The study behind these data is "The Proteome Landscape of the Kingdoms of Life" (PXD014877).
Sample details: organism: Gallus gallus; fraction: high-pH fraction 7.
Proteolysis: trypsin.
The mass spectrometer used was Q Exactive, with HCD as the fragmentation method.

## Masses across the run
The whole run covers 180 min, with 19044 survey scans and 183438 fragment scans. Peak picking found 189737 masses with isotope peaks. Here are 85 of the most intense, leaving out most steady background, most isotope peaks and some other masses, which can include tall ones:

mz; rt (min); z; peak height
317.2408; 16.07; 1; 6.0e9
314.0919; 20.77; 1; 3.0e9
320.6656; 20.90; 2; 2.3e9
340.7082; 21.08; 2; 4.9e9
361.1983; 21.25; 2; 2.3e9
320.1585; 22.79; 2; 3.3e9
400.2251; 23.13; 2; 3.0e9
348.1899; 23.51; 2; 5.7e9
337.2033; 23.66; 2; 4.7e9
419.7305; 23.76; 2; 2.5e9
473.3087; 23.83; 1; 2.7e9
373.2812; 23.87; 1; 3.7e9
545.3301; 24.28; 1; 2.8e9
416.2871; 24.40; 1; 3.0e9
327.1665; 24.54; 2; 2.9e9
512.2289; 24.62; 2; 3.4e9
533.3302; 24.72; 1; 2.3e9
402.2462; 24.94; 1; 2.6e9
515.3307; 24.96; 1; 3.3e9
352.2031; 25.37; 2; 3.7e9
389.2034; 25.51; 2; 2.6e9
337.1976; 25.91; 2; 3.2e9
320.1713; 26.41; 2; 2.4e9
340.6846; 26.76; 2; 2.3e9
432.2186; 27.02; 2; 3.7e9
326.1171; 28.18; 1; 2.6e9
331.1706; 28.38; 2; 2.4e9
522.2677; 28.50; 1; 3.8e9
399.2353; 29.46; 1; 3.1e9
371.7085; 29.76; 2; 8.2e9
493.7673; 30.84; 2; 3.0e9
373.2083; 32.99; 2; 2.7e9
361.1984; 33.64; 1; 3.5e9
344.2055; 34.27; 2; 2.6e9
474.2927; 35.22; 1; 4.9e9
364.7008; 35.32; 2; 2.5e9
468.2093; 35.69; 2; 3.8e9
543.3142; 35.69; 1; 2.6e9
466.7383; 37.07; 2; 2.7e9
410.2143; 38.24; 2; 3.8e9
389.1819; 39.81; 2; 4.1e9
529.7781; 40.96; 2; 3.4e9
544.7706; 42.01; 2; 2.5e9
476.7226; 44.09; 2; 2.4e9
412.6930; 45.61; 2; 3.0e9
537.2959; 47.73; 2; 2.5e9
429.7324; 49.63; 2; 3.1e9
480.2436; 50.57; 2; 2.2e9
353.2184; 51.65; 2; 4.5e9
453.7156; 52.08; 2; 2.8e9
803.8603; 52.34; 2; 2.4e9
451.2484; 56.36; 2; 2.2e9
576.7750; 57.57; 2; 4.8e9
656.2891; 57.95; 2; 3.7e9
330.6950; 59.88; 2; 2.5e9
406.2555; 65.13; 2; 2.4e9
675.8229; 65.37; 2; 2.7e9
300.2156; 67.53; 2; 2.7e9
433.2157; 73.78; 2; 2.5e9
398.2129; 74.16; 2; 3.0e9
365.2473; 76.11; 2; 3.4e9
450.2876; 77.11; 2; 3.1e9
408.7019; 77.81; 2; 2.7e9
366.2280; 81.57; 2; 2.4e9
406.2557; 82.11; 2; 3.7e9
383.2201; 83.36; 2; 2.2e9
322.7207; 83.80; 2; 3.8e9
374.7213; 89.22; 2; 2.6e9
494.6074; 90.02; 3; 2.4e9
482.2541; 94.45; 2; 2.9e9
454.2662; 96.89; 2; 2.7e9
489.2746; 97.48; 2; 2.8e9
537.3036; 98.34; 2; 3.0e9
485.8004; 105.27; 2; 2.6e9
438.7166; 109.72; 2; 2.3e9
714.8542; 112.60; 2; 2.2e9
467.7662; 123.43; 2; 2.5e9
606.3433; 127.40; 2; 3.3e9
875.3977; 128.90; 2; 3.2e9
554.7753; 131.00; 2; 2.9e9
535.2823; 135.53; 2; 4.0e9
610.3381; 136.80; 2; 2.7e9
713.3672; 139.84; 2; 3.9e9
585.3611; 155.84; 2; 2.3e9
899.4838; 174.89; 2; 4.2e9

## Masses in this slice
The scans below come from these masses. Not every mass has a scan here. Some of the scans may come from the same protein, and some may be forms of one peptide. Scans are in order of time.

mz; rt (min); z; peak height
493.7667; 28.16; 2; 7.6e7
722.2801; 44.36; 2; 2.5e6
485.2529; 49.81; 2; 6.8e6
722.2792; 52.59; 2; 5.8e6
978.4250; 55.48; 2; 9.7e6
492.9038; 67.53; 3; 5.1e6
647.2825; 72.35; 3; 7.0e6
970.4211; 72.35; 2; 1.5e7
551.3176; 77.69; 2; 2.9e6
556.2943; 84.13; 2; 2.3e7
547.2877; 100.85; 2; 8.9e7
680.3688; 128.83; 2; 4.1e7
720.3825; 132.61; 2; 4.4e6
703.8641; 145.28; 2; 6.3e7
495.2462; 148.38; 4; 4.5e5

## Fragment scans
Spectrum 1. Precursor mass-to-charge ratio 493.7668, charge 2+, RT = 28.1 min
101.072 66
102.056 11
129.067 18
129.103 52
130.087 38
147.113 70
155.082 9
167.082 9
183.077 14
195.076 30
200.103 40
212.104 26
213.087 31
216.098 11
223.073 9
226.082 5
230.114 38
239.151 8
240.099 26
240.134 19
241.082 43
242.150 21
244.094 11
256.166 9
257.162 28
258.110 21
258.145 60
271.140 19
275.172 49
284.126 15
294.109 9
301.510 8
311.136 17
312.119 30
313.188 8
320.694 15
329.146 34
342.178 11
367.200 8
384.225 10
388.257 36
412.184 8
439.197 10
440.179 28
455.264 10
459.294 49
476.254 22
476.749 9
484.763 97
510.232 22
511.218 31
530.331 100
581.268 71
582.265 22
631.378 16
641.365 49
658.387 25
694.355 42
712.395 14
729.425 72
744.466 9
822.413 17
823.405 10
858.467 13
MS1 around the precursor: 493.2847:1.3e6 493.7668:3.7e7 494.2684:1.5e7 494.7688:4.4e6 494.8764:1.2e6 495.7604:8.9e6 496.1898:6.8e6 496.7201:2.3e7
Fragment ions: {"147.113": "y(1)", "275.172": "y(2)", "388.257": "y(3)", "459.294": "y(4)", "530.331": "y(5)", "658.387": "y(6)", "729.425": "y(7)", "858.467": "y(8)", "258.110": "b(2)", "329.146": "b(3)", "129.103": "y(1)-H2O", "130.087": "y(1)-NH3", "257.162": "y(2)-H2O", "258.145": "y(2)-NH3", "641.365": "y(6)-NH3", "712.395": "y(7)-NH3", "240.099": "b(2)-H2O", "241.082": "b(2)-NH3", "311.136": "b(3)-H2O", "312.119": "b(3)-NH3", "439.197": "b(4)-H2O", "440.179": "b(4)-NH3", "510.232": "b(5)-H2O", "511.218": "b(5)-NH3", "581.268": "b(6)-H2O", "694.355": "b(7)-H2O", "822.413": "b(8)-H2O", "823.405": "b(8)-NH3", "101.072": "a(1)", "230.114": "a(2)", "484.763": "precursor-H2O^2+", "200.103": "internal AQ", "242.150": "internal LQ", "256.166": "internal AAL", "271.140": "internal AQA", "313.188": "internal ALQ", "342.178": "internal AQAA", "384.225": "internal QAAL", "102.056": "immonium E"}
Sequence: QEAQAALQK (99%)
From: Diaphanous related formin 2 (DIAPH2, A0A8V0Z4F8)

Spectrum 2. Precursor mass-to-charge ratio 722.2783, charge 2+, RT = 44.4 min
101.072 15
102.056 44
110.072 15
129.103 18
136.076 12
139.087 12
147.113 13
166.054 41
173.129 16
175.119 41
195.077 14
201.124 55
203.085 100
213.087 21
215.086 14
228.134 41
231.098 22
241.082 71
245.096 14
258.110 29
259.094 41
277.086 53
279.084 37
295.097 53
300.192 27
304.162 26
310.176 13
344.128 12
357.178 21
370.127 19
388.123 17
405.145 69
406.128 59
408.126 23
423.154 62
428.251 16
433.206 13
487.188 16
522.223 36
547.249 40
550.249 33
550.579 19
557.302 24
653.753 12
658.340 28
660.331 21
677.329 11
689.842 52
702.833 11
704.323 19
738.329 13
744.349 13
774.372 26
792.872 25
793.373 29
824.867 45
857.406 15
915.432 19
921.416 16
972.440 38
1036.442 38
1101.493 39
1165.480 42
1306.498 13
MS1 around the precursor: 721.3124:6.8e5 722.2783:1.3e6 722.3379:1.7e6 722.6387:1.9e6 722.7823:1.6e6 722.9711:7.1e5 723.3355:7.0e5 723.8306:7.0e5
Fragment ions: {"175.119": "y(1)", "304.162": "y(2)", "433.206": "y(3)", "547.249": "y(4)", "660.331": "y(5)", "774.372": "y(6)", "921.416": "y(7)", "1036.442": "y(8)", "1165.480": "y(9)", "279.084": "b(2)", "408.126": "b(3)", "972.440": "y(8)-CH4SO", "215.086": "b(2)-CH4SO", "344.128": "b(3)-CH4SO", "102.056": "immonium E"}
Sequence: M(ox)MEDM(ox)NLNEER (65%) or MM(ox)EDM(ox)NLNEER (35%)
Positional isomers that this scan does not fully resolve.
From: Diaphanous related formin 2 (DIAPH2, A0A8V0Z4F8)

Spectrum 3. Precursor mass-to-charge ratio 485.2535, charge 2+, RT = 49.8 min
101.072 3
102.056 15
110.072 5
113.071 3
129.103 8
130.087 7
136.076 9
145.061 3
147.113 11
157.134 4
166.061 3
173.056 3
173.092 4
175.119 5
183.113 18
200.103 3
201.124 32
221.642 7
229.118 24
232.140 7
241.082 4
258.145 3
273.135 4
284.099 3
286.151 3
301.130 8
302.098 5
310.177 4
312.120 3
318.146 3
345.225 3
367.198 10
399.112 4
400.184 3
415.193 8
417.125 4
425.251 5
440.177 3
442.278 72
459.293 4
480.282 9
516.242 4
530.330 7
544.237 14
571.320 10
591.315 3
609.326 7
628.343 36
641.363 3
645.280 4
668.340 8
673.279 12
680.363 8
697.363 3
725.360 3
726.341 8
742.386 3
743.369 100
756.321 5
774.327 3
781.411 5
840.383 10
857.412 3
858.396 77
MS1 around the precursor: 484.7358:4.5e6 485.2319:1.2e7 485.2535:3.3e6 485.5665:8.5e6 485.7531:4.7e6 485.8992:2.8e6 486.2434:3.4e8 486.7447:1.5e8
Against scan 1, the neutral mass is about 17.03 Da lighter. The peaks in common include scan 1's y(1), y(4) and y(5). Shifted by that mass: that scan's b(2) to 241.082, b(3) to 312.120.
Fragment ions: {"147.113": "y(1)", "459.293": "y(4)", "530.330": "y(5)", "241.082": "b(2)", "312.120": "b(3)", "440.177": "b(4)", "129.103": "y(1)-H2O", "130.087": "y(1)-NH3", "258.145": "y(2)-NH3", "641.363": "y(6)-NH3", "101.072": "immonium Q", "102.056": "immonium E"}
Sequence: (pyro)-QEAQAALQK (90%)
From: Diaphanous related formin 2 (DIAPH2, A0A8V0Z4F8)

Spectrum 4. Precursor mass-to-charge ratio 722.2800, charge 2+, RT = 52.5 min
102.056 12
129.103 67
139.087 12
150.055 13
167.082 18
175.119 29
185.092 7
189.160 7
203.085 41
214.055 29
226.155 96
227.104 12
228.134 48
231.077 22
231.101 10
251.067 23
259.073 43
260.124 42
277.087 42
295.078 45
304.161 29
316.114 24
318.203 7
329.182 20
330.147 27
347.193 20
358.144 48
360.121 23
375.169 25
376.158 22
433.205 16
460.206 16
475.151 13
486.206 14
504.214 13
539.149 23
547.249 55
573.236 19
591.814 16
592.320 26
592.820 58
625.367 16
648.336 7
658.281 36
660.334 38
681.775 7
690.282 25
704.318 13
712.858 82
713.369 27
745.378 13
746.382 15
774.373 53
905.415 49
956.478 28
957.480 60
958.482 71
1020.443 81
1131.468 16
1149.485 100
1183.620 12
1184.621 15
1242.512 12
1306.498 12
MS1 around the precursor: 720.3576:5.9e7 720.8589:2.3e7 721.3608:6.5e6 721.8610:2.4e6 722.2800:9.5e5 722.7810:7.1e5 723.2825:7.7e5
Fragment ions: {"175.119": "y(1)", "304.161": "y(2)", "433.205": "y(3)", "547.249": "y(4)", "660.334": "y(5)", "774.373": "y(6)", "905.415": "y(7)", "1020.443": "y(8)", "1149.485": "y(9)", "295.078": "b(2)", "539.149": "b(4)", "1131.468": "y(9)-H2O", "360.121": "b(3)-CH4SO", "475.151": "b(4)-CH4SO", "690.282": "precursor-CH4SO^2+", "102.056": "immonium E"}
Sequence: M(ox)M(ox)EDMNLNEER (99%)
From: Diaphanous related formin 2 (DIAPH2, A0A8V0Z4F8)

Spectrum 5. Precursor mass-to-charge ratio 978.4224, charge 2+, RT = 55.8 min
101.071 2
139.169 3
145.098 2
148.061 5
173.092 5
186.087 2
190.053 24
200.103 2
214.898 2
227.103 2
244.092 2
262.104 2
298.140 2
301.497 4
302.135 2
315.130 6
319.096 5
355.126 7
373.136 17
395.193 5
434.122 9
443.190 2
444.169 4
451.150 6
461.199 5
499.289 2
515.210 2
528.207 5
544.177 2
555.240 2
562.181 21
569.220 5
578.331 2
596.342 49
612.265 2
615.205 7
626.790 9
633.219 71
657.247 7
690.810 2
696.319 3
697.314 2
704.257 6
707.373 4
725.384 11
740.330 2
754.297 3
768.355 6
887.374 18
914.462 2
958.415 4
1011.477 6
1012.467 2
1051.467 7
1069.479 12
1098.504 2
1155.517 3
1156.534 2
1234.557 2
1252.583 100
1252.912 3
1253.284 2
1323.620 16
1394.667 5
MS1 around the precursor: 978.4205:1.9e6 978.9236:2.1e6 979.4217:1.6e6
Fragment ions: {"499.289": "y(5)", "596.342": "y(6)", "725.384": "y(7)", "1011.477": "y(11)", "1098.504": "y(12)", "1252.583": "y(14)", "626.790": "y(14)^2+", "1323.620": "y(15)", "1394.667": "y(16)", "190.053": "b(1)", "319.096": "b(2)", "434.122": "b(3)", "562.181": "b(4)", "633.219": "b(5)", "704.257": "b(6)", "578.331": "y(6)-H2O", "707.373": "y(7)-H2O", "544.177": "b(4)-H2O", "569.220": "b(5)-CH4SO", "615.205": "b(5)-H2O", "200.103": "internal QA", "227.103": "internal EP", "244.092": "internal DQ", "315.130": "internal DQA", "355.126": "internal EDQ-H2O", "373.136": "internal EDQ", "101.071": "immonium Q"}
Sequence: (ac)-M(ox)EDQAAPGSGGGDEPPGPTK (99%)
From: Diaphanous related formin 2 (DIAPH2, A0A8V0Z4F8)
Looks chimeric with: TAEPPAENTSAPEAEQGGAE [z=2] - y(1) 148.061, b(2) 173.092, b(3) 302.135, y(5) 461.199, b(7) 696.319, y(9) 887.374, y(10) 958.415, b(11) 1069.479

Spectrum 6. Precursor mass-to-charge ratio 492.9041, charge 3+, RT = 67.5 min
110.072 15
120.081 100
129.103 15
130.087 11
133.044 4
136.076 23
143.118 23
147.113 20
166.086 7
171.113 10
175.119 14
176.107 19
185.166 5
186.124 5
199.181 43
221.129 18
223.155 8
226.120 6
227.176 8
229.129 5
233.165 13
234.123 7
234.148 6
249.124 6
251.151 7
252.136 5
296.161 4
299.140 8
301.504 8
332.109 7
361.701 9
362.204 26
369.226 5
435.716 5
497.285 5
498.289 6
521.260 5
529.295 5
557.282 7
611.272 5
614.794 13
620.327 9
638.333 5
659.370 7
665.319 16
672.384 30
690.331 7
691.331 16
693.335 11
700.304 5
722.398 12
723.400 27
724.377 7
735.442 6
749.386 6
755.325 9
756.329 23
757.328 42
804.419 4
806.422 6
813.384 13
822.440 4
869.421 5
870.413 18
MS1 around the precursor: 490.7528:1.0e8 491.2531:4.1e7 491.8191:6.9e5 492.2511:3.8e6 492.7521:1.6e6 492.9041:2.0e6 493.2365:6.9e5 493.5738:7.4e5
Fragment ions: {"147.113": "y(1)", "234.148": "y(2)", "521.260": "y(5)", "620.327": "y(6)", "557.282": "y(10)^2+", "614.794": "y(11)^2+", "665.319": "y(12)^2+", "249.124": "b(2)", "129.103": "y(1)-H2O", "130.087": "y(1)-NH3", "221.129": "a(2)", "332.109": "internal TDD", "110.072": "immonium H", "120.081": "immonium F"}
Sequence: FTDDLQHVESASK (99%)
From: Diaphanous related formin 2 (DIAPH2, A0A8V0Z4F8)

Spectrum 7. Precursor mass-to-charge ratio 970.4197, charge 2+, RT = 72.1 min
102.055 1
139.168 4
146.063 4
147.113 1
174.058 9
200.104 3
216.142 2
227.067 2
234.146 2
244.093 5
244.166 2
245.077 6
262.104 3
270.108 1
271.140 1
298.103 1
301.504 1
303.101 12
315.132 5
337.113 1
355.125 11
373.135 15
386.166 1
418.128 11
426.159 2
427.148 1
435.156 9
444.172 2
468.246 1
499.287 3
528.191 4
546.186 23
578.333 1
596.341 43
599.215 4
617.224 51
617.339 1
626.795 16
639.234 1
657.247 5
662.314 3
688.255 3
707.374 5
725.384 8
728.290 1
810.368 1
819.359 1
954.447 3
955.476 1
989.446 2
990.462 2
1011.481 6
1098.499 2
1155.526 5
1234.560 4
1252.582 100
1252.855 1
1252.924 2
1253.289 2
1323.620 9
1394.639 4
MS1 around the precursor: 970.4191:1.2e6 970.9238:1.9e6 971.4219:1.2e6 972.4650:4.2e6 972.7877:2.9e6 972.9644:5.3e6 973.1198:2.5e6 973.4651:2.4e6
Compared with scan 5, the neutral mass is about 16.01 Da lighter. The peaks in common include that scan's y(5), y(6), y(7), y(11), y(12), y(14), y(14)^2+ and y(15). Moved by the same mass: scan 5's b(3) to 418.128, b(4) to 546.186, b(5) to 617.224, b(6) to 688.255.
Fragment ions: {"147.113": "y(1)", "499.287": "y(5)", "596.341": "y(6)", "725.384": "y(7)", "954.447": "y(10)", "1011.481": "y(11)", "1098.499": "y(12)", "1155.526": "y(13)", "1252.582": "y(14)", "626.795": "y(14)^2+", "1323.620": "y(15)", "662.314": "y(15)^2+", "174.058": "b(1)", "303.101": "b(2)", "418.128": "b(3)", "546.186": "b(4)", "617.224": "b(5)", "688.255": "b(6)", "578.333": "y(6)-H2O", "707.374": "y(7)-H2O", "1234.560": "y(14)-H2O", "810.368": "y(18)-H2O^2+", "599.215": "b(5)-H2O", "146.063": "a(1)", "200.104": "internal QA", "227.067": "internal ED-H2O", "244.093": "internal DQ", "245.077": "internal ED", "271.140": "internal QAA", "315.132": "internal DQA", "355.125": "internal EDQ-H2O", "373.135": "internal EDQ", "386.166": "internal DQAA", "444.172": "internal EDQA", "102.055": "immonium E"}
Sequence: (ac)-MEDQAAPGSGGGDEPPGPTK (99%)
From: Diaphanous related formin 2 (DIAPH2, A0A8V0Z4F8)

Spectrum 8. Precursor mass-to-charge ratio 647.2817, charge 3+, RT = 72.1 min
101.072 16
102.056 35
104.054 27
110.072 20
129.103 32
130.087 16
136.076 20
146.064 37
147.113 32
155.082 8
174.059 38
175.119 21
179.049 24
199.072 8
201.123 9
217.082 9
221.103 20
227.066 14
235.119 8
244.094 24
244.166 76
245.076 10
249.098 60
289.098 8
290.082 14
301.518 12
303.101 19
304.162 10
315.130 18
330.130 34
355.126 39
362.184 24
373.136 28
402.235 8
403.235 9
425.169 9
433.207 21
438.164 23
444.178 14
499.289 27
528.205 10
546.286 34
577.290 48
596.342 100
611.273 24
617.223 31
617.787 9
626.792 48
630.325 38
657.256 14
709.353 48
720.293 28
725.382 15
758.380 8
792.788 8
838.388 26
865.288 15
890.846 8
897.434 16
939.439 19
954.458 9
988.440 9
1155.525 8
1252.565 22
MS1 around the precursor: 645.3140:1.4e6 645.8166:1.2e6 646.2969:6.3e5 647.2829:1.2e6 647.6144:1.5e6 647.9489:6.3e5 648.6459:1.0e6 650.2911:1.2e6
Same neutral mass as scan 7, at another charge and at about the same time. The peaks in common include that scan's y(1), y(5), y(6), y(7), y(10), y(13), y(14) and y(14)^2+.
Fragment ions: {"147.113": "y(1)", "402.235": "y(4)", "499.289": "y(5)", "596.342": "y(6)", "725.382": "y(7)", "897.434": "y(9)", "954.458": "y(10)", "1155.525": "y(13)", "1252.565": "y(14)", "626.792": "y(14)^2+", "174.059": "b(1)", "303.101": "b(2)", "617.223": "b(5)", "129.103": "y(1)-H2O", "130.087": "y(1)-NH3", "617.787": "y(14)-H2O^2+", "146.064": "a(1)", "315.130": "internal DQA", "355.126": "internal EDQ-H2O", "373.136": "internal EDQ", "101.072": "immonium Q", "102.056": "immonium E", "104.054": "immonium M"}
Sequence: (ac)-MEDQAAPGSGGGDEPPGPTK (98%)
From: Diaphanous related formin 2 (DIAPH2, A0A8V0Z4F8)

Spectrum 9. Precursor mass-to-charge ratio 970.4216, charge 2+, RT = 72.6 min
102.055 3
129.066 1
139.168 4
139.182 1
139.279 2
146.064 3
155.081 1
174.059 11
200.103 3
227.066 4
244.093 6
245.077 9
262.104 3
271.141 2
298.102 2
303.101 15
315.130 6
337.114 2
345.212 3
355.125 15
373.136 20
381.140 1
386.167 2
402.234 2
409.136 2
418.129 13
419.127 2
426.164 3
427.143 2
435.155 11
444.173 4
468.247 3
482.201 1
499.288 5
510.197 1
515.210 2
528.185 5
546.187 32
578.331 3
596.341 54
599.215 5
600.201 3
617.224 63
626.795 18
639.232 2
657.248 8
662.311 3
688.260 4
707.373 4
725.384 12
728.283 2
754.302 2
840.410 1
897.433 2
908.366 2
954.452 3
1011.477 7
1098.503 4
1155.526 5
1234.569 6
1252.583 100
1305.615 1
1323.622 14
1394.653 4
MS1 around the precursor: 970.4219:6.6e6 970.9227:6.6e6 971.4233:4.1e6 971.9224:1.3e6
Same precursor as scan 7. The peaks in common include scan 7's y(10), y(11), y(12), y(13), y(14), y(14)^2+, y(15) and y(15)^2+.
Fragment ions: {"345.212": "y(3)", "402.234": "y(4)", "499.288": "y(5)", "596.341": "y(6)", "725.384": "y(7)", "840.410": "y(8)", "897.433": "y(9)", "954.452": "y(10)", "1011.477": "y(11)", "1098.503": "y(12)", "1155.526": "y(13)", "1252.583": "y(14)", "626.795": "y(14)^2+", "1323.622": "y(15)", "662.311": "y(15)^2+", "1394.653": "y(16)", "174.059": "b(1)", "303.101": "b(2)", "418.129": "b(3)", "546.187": "b(4)", "617.224": "b(5)", "688.260": "b(6)", "578.331": "y(6)-H2O", "707.373": "y(7)-H2O", "1234.569": "y(14)-H2O", "1305.615": "y(15)-H2O", "599.215": "b(5)-H2O", "600.201": "b(5)-NH3", "146.064": "a(1)", "155.081": "internal PG", "200.103": "internal QA", "227.066": "internal ED-H2O", "244.093": "internal DQ", "245.077": "internal ED", "271.141": "internal QAA", "315.130": "internal DQA", "355.125": "internal EDQ-H2O", "373.136": "internal EDQ", "386.167": "internal DQAA", "444.173": "internal EDQA", "102.055": "immonium E"}
Sequence: (ac)-MEDQAAPGSGGGDEPPGPTK (99%)
From: Diaphanous related formin 2 (DIAPH2, A0A8V0Z4F8)

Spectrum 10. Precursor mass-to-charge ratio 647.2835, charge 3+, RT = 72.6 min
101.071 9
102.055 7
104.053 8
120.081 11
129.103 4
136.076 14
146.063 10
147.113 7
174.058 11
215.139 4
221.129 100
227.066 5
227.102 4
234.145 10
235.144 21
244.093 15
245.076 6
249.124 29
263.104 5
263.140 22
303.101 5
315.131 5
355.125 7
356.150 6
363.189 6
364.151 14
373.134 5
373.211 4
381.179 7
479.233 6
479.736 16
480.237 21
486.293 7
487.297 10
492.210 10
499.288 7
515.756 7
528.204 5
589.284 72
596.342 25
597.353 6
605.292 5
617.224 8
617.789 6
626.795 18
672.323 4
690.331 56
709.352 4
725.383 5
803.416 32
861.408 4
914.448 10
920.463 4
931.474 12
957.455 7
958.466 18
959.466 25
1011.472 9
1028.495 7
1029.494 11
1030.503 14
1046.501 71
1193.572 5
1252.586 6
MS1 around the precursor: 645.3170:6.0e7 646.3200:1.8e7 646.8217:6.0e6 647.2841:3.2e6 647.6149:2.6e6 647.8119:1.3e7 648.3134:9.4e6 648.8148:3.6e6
The same neutral mass as scan 9, in a different charge state and at about the same time. Shared peaks include that scan's b(2), b(5), y(5), y(6), y(7), y(11), y(14) and y(14)^2+.
Fragment ions: {"147.113": "y(1)", "499.288": "y(5)", "596.342": "y(6)", "725.383": "y(7)", "1011.472": "y(11)", "1252.586": "y(14)", "626.795": "y(14)^2+", "174.058": "b(1)", "303.101": "b(2)", "617.224": "b(5)", "129.103": "y(1)-H2O", "617.789": "y(14)-H2O^2+", "146.063": "a(1)", "101.071": "immonium Q", "102.055": "immonium E", "104.053": "immonium M"}
Sequence: (ac)-MEDQAAPGSGGGDEPPGPTK (90%)
From: Diaphanous related formin 2 (DIAPH2, A0A8V0Z4F8)
Looks chimeric with: TFDQLTPEESK [z=2] - y(2) 234.145, b(2) 249.124, y(3) 363.189, b(3) 364.151, b(4) 492.210, y(5) 589.284, b(5) 605.292, y(6) 690.331, y(7) 803.416, y(8) 931.474, y(9) 1046.501, y(10) 1193.572

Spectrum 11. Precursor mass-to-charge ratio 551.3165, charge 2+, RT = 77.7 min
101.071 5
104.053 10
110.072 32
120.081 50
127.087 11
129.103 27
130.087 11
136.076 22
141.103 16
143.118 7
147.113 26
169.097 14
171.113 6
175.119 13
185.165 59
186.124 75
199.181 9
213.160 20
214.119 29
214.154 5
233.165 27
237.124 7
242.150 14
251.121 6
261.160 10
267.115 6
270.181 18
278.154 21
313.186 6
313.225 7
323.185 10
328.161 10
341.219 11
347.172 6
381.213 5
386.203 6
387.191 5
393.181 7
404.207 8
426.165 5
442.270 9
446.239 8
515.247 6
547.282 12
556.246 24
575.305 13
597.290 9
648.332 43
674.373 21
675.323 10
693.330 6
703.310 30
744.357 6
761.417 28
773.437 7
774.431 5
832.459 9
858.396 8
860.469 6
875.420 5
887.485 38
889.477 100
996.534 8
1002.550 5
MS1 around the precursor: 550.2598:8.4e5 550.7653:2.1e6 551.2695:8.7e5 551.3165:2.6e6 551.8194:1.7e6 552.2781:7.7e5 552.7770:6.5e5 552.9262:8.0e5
Fragment ions: {"175.119": "y(1)", "446.239": "y(4)", "547.282": "y(5)", "648.332": "y(6)", "761.417": "y(7)", "381.213": "y(7)^2+", "832.459": "y(8)", "889.477": "y(9)", "1002.550": "y(10)", "213.160": "b(2)", "270.181": "b(3)", "341.219": "b(4)", "185.165": "a(2)", "313.225": "a(4)", "242.150": "internal LGA"}
Sequence: VLGAITTAAER (99%)
From: Diaphanous related formin 2 (DIAPH2, A0A8V0Z4F8)

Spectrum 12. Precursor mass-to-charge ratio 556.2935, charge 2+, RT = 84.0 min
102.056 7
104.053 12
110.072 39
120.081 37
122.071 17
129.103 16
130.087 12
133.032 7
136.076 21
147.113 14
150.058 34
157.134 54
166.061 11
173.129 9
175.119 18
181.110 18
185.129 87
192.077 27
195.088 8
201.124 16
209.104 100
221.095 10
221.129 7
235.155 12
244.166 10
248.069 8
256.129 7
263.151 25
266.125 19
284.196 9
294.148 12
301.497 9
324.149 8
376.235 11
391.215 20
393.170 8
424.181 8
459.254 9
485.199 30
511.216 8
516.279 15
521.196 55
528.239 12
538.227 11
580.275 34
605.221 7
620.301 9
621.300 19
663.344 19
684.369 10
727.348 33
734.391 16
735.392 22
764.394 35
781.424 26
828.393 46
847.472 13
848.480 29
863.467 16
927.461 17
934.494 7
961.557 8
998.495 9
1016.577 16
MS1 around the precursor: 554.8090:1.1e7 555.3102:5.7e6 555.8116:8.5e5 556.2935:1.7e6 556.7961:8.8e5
Fragment ions: {"147.113": "y(1)", "294.148": "y(2)", "580.275": "y(5)", "727.348": "y(6)", "828.393": "y(7)", "927.461": "y(8)", "998.495": "y(9)", "185.129": "b(2)", "284.196": "b(3)", "129.103": "y(1)-H2O", "130.087": "y(1)-NH3", "459.254": "y(4)-CH4SO", "516.279": "y(5)-CH4SO", "663.344": "y(6)-CH4SO", "764.394": "y(7)-CH4SO", "863.467": "y(8)-CH4SO", "934.494": "y(9)-CH4SO", "157.134": "a(2)", "104.053": "immonium M", "120.081": "immonium F"}
Sequence: LAVTFGTQM(ox)K (99%)
From: Diaphanous related formin 2 (DIAPH2, A0A8V0Z4F8)

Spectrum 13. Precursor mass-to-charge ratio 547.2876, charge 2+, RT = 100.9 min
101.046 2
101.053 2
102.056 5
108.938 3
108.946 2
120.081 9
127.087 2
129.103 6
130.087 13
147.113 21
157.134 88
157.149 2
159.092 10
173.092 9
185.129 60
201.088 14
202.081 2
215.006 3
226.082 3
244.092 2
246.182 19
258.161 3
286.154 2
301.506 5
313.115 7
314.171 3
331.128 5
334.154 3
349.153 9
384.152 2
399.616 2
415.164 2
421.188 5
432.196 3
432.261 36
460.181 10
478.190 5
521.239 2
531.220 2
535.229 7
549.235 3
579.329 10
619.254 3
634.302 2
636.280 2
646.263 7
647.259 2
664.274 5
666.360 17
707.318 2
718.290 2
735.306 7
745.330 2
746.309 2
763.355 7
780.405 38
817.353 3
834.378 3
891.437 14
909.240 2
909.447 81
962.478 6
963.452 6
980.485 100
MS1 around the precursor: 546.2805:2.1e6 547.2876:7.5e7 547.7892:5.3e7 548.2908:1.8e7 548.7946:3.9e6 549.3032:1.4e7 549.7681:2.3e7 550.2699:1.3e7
Fragment ions: {"147.113": "y(1)", "246.182": "y(2)", "432.261": "y(3)", "579.329": "y(4)", "666.360": "y(5)", "780.405": "y(6)", "909.447": "y(7)", "980.485": "y(8)", "185.129": "b(2)", "314.171": "b(3)", "129.103": "y(1)-H2O", "130.087": "y(1)-NH3", "891.437": "y(7)-H2O", "962.478": "y(8)-H2O", "963.452": "y(8)-NH3", "157.134": "a(2)", "173.092": "internal AE-CO", "201.088": "internal AE", "202.081": "internal NS", "226.082": "internal EN-H2O", "244.092": "internal EN", "258.161": "internal WV-CO", "286.154": "internal WV", "313.115": "internal ENS-H2O", "331.128": "internal ENS", "334.154": "internal FW", "349.153": "internal NSF", "421.188": "internal SFW", "478.190": "internal ENSF", "535.229": "internal NSFW", "102.056": "immonium E", "120.081": "immonium F", "159.092": "immonium W"}
Sequence: IAENSFWVK (99%)
From: Diaphanous related formin 2 (DIAPH2, A0A8V0Z4F8)

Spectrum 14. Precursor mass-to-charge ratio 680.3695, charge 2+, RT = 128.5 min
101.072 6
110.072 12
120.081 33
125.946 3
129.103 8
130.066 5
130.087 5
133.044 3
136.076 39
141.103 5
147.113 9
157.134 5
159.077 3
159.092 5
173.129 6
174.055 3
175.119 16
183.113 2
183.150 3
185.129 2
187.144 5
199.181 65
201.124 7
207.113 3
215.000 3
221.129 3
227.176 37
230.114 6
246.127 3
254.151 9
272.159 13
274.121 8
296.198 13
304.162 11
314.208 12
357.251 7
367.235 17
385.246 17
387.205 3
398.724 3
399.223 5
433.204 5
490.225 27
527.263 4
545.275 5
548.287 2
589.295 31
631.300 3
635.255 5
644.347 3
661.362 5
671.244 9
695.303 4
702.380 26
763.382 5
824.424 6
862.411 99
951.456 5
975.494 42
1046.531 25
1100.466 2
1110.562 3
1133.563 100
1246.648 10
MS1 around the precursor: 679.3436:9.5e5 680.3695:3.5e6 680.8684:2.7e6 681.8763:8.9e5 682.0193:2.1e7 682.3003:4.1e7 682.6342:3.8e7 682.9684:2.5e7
Fragment ions: {"175.119": "y(1)", "304.162": "y(2)", "433.204": "y(3)", "490.225": "y(4)", "589.295": "y(5)", "702.380": "y(6)", "862.411": "y(7)", "975.494": "y(8)", "1046.531": "y(9)", "1133.563": "y(10)", "1246.648": "y(11)", "227.176": "b(2)", "314.208": "b(3)", "385.246": "b(4)", "296.198": "b(3)-H2O", "367.235": "b(4)-H2O", "199.181": "a(2)", "357.251": "a(4)", "157.134": "internal AI-CO", "159.077": "internal SA", "173.129": "internal LS-CO", "183.113": "internal LS-H2O", "185.129": "internal AI", "201.124": "internal LS", "246.127": "internal IC(cam)-CO", "254.151": "internal LSA-H2O", "272.159": "internal LSA", "274.121": "internal IC(cam)", "387.205": "internal IC(cam)I", "399.223": "internal IVGE", "133.044": "immonium C(cam)"}
Sequence: ILSAIC(cam)IVGEER (99%)
From: Diaphanous related formin 2 (DIAPH2, A0A8V0Z4F8)

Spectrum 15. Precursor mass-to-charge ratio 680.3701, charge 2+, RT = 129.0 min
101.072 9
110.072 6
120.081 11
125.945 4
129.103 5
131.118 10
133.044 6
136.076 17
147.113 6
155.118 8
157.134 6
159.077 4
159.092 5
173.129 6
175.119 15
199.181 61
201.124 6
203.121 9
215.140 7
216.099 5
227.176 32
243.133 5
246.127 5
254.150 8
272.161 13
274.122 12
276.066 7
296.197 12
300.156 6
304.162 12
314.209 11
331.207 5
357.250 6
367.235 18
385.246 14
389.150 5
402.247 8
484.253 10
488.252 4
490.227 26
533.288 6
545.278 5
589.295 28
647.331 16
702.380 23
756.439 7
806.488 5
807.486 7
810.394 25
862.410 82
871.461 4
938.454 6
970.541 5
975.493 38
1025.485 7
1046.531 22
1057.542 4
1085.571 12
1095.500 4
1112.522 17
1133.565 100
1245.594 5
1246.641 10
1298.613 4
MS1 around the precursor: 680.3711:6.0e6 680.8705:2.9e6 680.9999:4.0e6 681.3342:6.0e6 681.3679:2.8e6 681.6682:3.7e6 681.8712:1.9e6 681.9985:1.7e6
The same precursor as scan 14. The peaks in common include scan 14's y(4), y(5), y(6), y(7), y(8), y(9), y(10) and y(11).
Fragment ions: {"175.119": "y(1)", "304.162": "y(2)", "490.227": "y(4)", "589.295": "y(5)", "702.380": "y(6)", "862.410": "y(7)", "975.493": "y(8)", "488.252": "y(8)^2+", "1046.531": "y(9)", "1133.565": "y(10)", "1246.641": "y(11)", "227.176": "b(2)", "314.209": "b(3)", "385.246": "b(4)", "296.197": "b(3)-H2O", "367.235": "b(4)-H2O", "199.181": "a(2)", "357.250": "a(4)", "159.077": "internal SA", "173.129": "internal LS-CO", "201.124": "internal LS", "246.127": "internal IC(cam)-CO", "254.150": "internal LSA-H2O", "272.161": "internal LSA", "274.122": "internal IC(cam)", "133.044": "immonium C(cam)"}
Sequence: ILSAIC(cam)IVGEER (99%)
From: Diaphanous related formin 2 (DIAPH2, A0A8V0Z4F8)

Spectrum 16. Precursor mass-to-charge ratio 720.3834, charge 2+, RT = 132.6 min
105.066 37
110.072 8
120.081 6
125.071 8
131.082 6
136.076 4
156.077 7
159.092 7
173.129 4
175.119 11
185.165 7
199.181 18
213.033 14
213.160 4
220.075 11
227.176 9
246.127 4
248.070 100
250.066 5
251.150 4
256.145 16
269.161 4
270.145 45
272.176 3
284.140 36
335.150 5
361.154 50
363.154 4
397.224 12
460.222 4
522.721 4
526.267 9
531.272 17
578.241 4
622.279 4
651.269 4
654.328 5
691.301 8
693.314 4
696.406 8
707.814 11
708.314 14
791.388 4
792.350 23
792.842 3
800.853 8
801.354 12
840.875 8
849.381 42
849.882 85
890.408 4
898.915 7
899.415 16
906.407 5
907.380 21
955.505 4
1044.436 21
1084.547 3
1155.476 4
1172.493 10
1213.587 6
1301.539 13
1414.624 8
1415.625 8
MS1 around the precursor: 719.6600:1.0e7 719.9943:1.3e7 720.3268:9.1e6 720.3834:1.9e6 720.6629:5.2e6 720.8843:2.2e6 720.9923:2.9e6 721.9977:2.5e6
Fragment ions: {"156.077": "y(1)", "269.161": "y(2)", "696.406": "y(6)", "955.505": "y(8)", "1084.547": "y(9)", "1213.587": "y(10)", "227.176": "b(2)", "251.150": "y(2)-H2O", "199.181": "a(2)", "110.072": "immonium H"}
Sequence: IIEEC(cam)VSQIVLH (65%)
From: Diaphanous related formin 2 (DIAPH2, A0A8V0Z4F8) (or a close relative), if the peptide is right

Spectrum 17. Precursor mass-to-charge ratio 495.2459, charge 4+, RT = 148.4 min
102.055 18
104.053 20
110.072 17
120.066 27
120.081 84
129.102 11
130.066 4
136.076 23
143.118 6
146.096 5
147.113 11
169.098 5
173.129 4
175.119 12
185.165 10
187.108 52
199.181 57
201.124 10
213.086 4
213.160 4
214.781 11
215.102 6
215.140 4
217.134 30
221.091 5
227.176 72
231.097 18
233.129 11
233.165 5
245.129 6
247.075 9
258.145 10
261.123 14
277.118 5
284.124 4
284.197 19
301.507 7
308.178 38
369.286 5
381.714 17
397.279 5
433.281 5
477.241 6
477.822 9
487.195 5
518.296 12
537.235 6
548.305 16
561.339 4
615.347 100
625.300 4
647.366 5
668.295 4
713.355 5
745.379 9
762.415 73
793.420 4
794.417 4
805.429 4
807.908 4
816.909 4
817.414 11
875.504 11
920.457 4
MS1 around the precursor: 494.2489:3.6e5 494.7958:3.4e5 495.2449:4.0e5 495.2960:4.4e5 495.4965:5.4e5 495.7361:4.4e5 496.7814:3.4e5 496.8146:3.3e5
Fragment ions: {"147.113": "y(1)", "433.281": "y(3)", "548.305": "y(4)", "647.366": "y(5)", "805.429": "y(7)", "920.457": "y(8)", "816.909": "y(14)^2+", "247.075": "b(2)", "129.102": "y(1)-H2O", "807.908": "y(14)-H2O^2+", "104.053": "immonium M", "110.072": "immonium H", "120.081": "immonium F"}
Sequence: MDVDFSHLIDASVDK(cam)TK (70%)
From: Diaphanous related formin 2 (DIAPH2, A0A8V0Z4F8), if the peptide is right

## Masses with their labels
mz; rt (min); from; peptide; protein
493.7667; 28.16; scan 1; QEAQAALQK; DIAPH2
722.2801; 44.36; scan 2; M(ox)MEDM(ox)NLNEER (site uncertain); DIAPH2
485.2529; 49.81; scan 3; (pyro)-QEAQAALQK; DIAPH2
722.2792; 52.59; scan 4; M(ox)M(ox)EDMNLNEER; DIAPH2
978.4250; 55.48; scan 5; (ac)-M(ox)EDQAAPGSGGGDEPPGPTK; DIAPH2
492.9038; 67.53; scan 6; FTDDLQHVESASK; DIAPH2
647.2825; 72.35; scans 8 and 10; (ac)-MEDQAAPGSGGGDEPPGPTK; DIAPH2
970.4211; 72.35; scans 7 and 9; (ac)-MEDQAAPGSGGGDEPPGPTK; DIAPH2
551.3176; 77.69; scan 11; VLGAITTAAER; DIAPH2
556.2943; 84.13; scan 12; LAVTFGTQM(ox)K; DIAPH2
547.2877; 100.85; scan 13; IAENSFWVK; DIAPH2
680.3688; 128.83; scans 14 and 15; ILSAIC(cam)IVGEER; DIAPH2
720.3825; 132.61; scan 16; IIEEC(cam)VSQIVLH (uncertain); DIAPH2 (or a close relative), if the peptide is right
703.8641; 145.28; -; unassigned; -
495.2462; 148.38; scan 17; MDVDFSHLIDASVDK(cam)TK (uncertain); DIAPH2, if the peptide is right

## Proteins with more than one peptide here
- Scans 1, 2, 3, 4, 5, 6, 7, 8, 9, 10, 11, 12, 13, 14 and 15: 8 peptides of Diaphanous related formin 2 (DIAPH2, A0A8V0Z4F8). These scans cover residues 1-20, 109-119, 274-285, 290-300, 518-526, 815-823, 838-847 and 1058-1070 of its 1264 residues. Scans 16 and 17 may belong here too.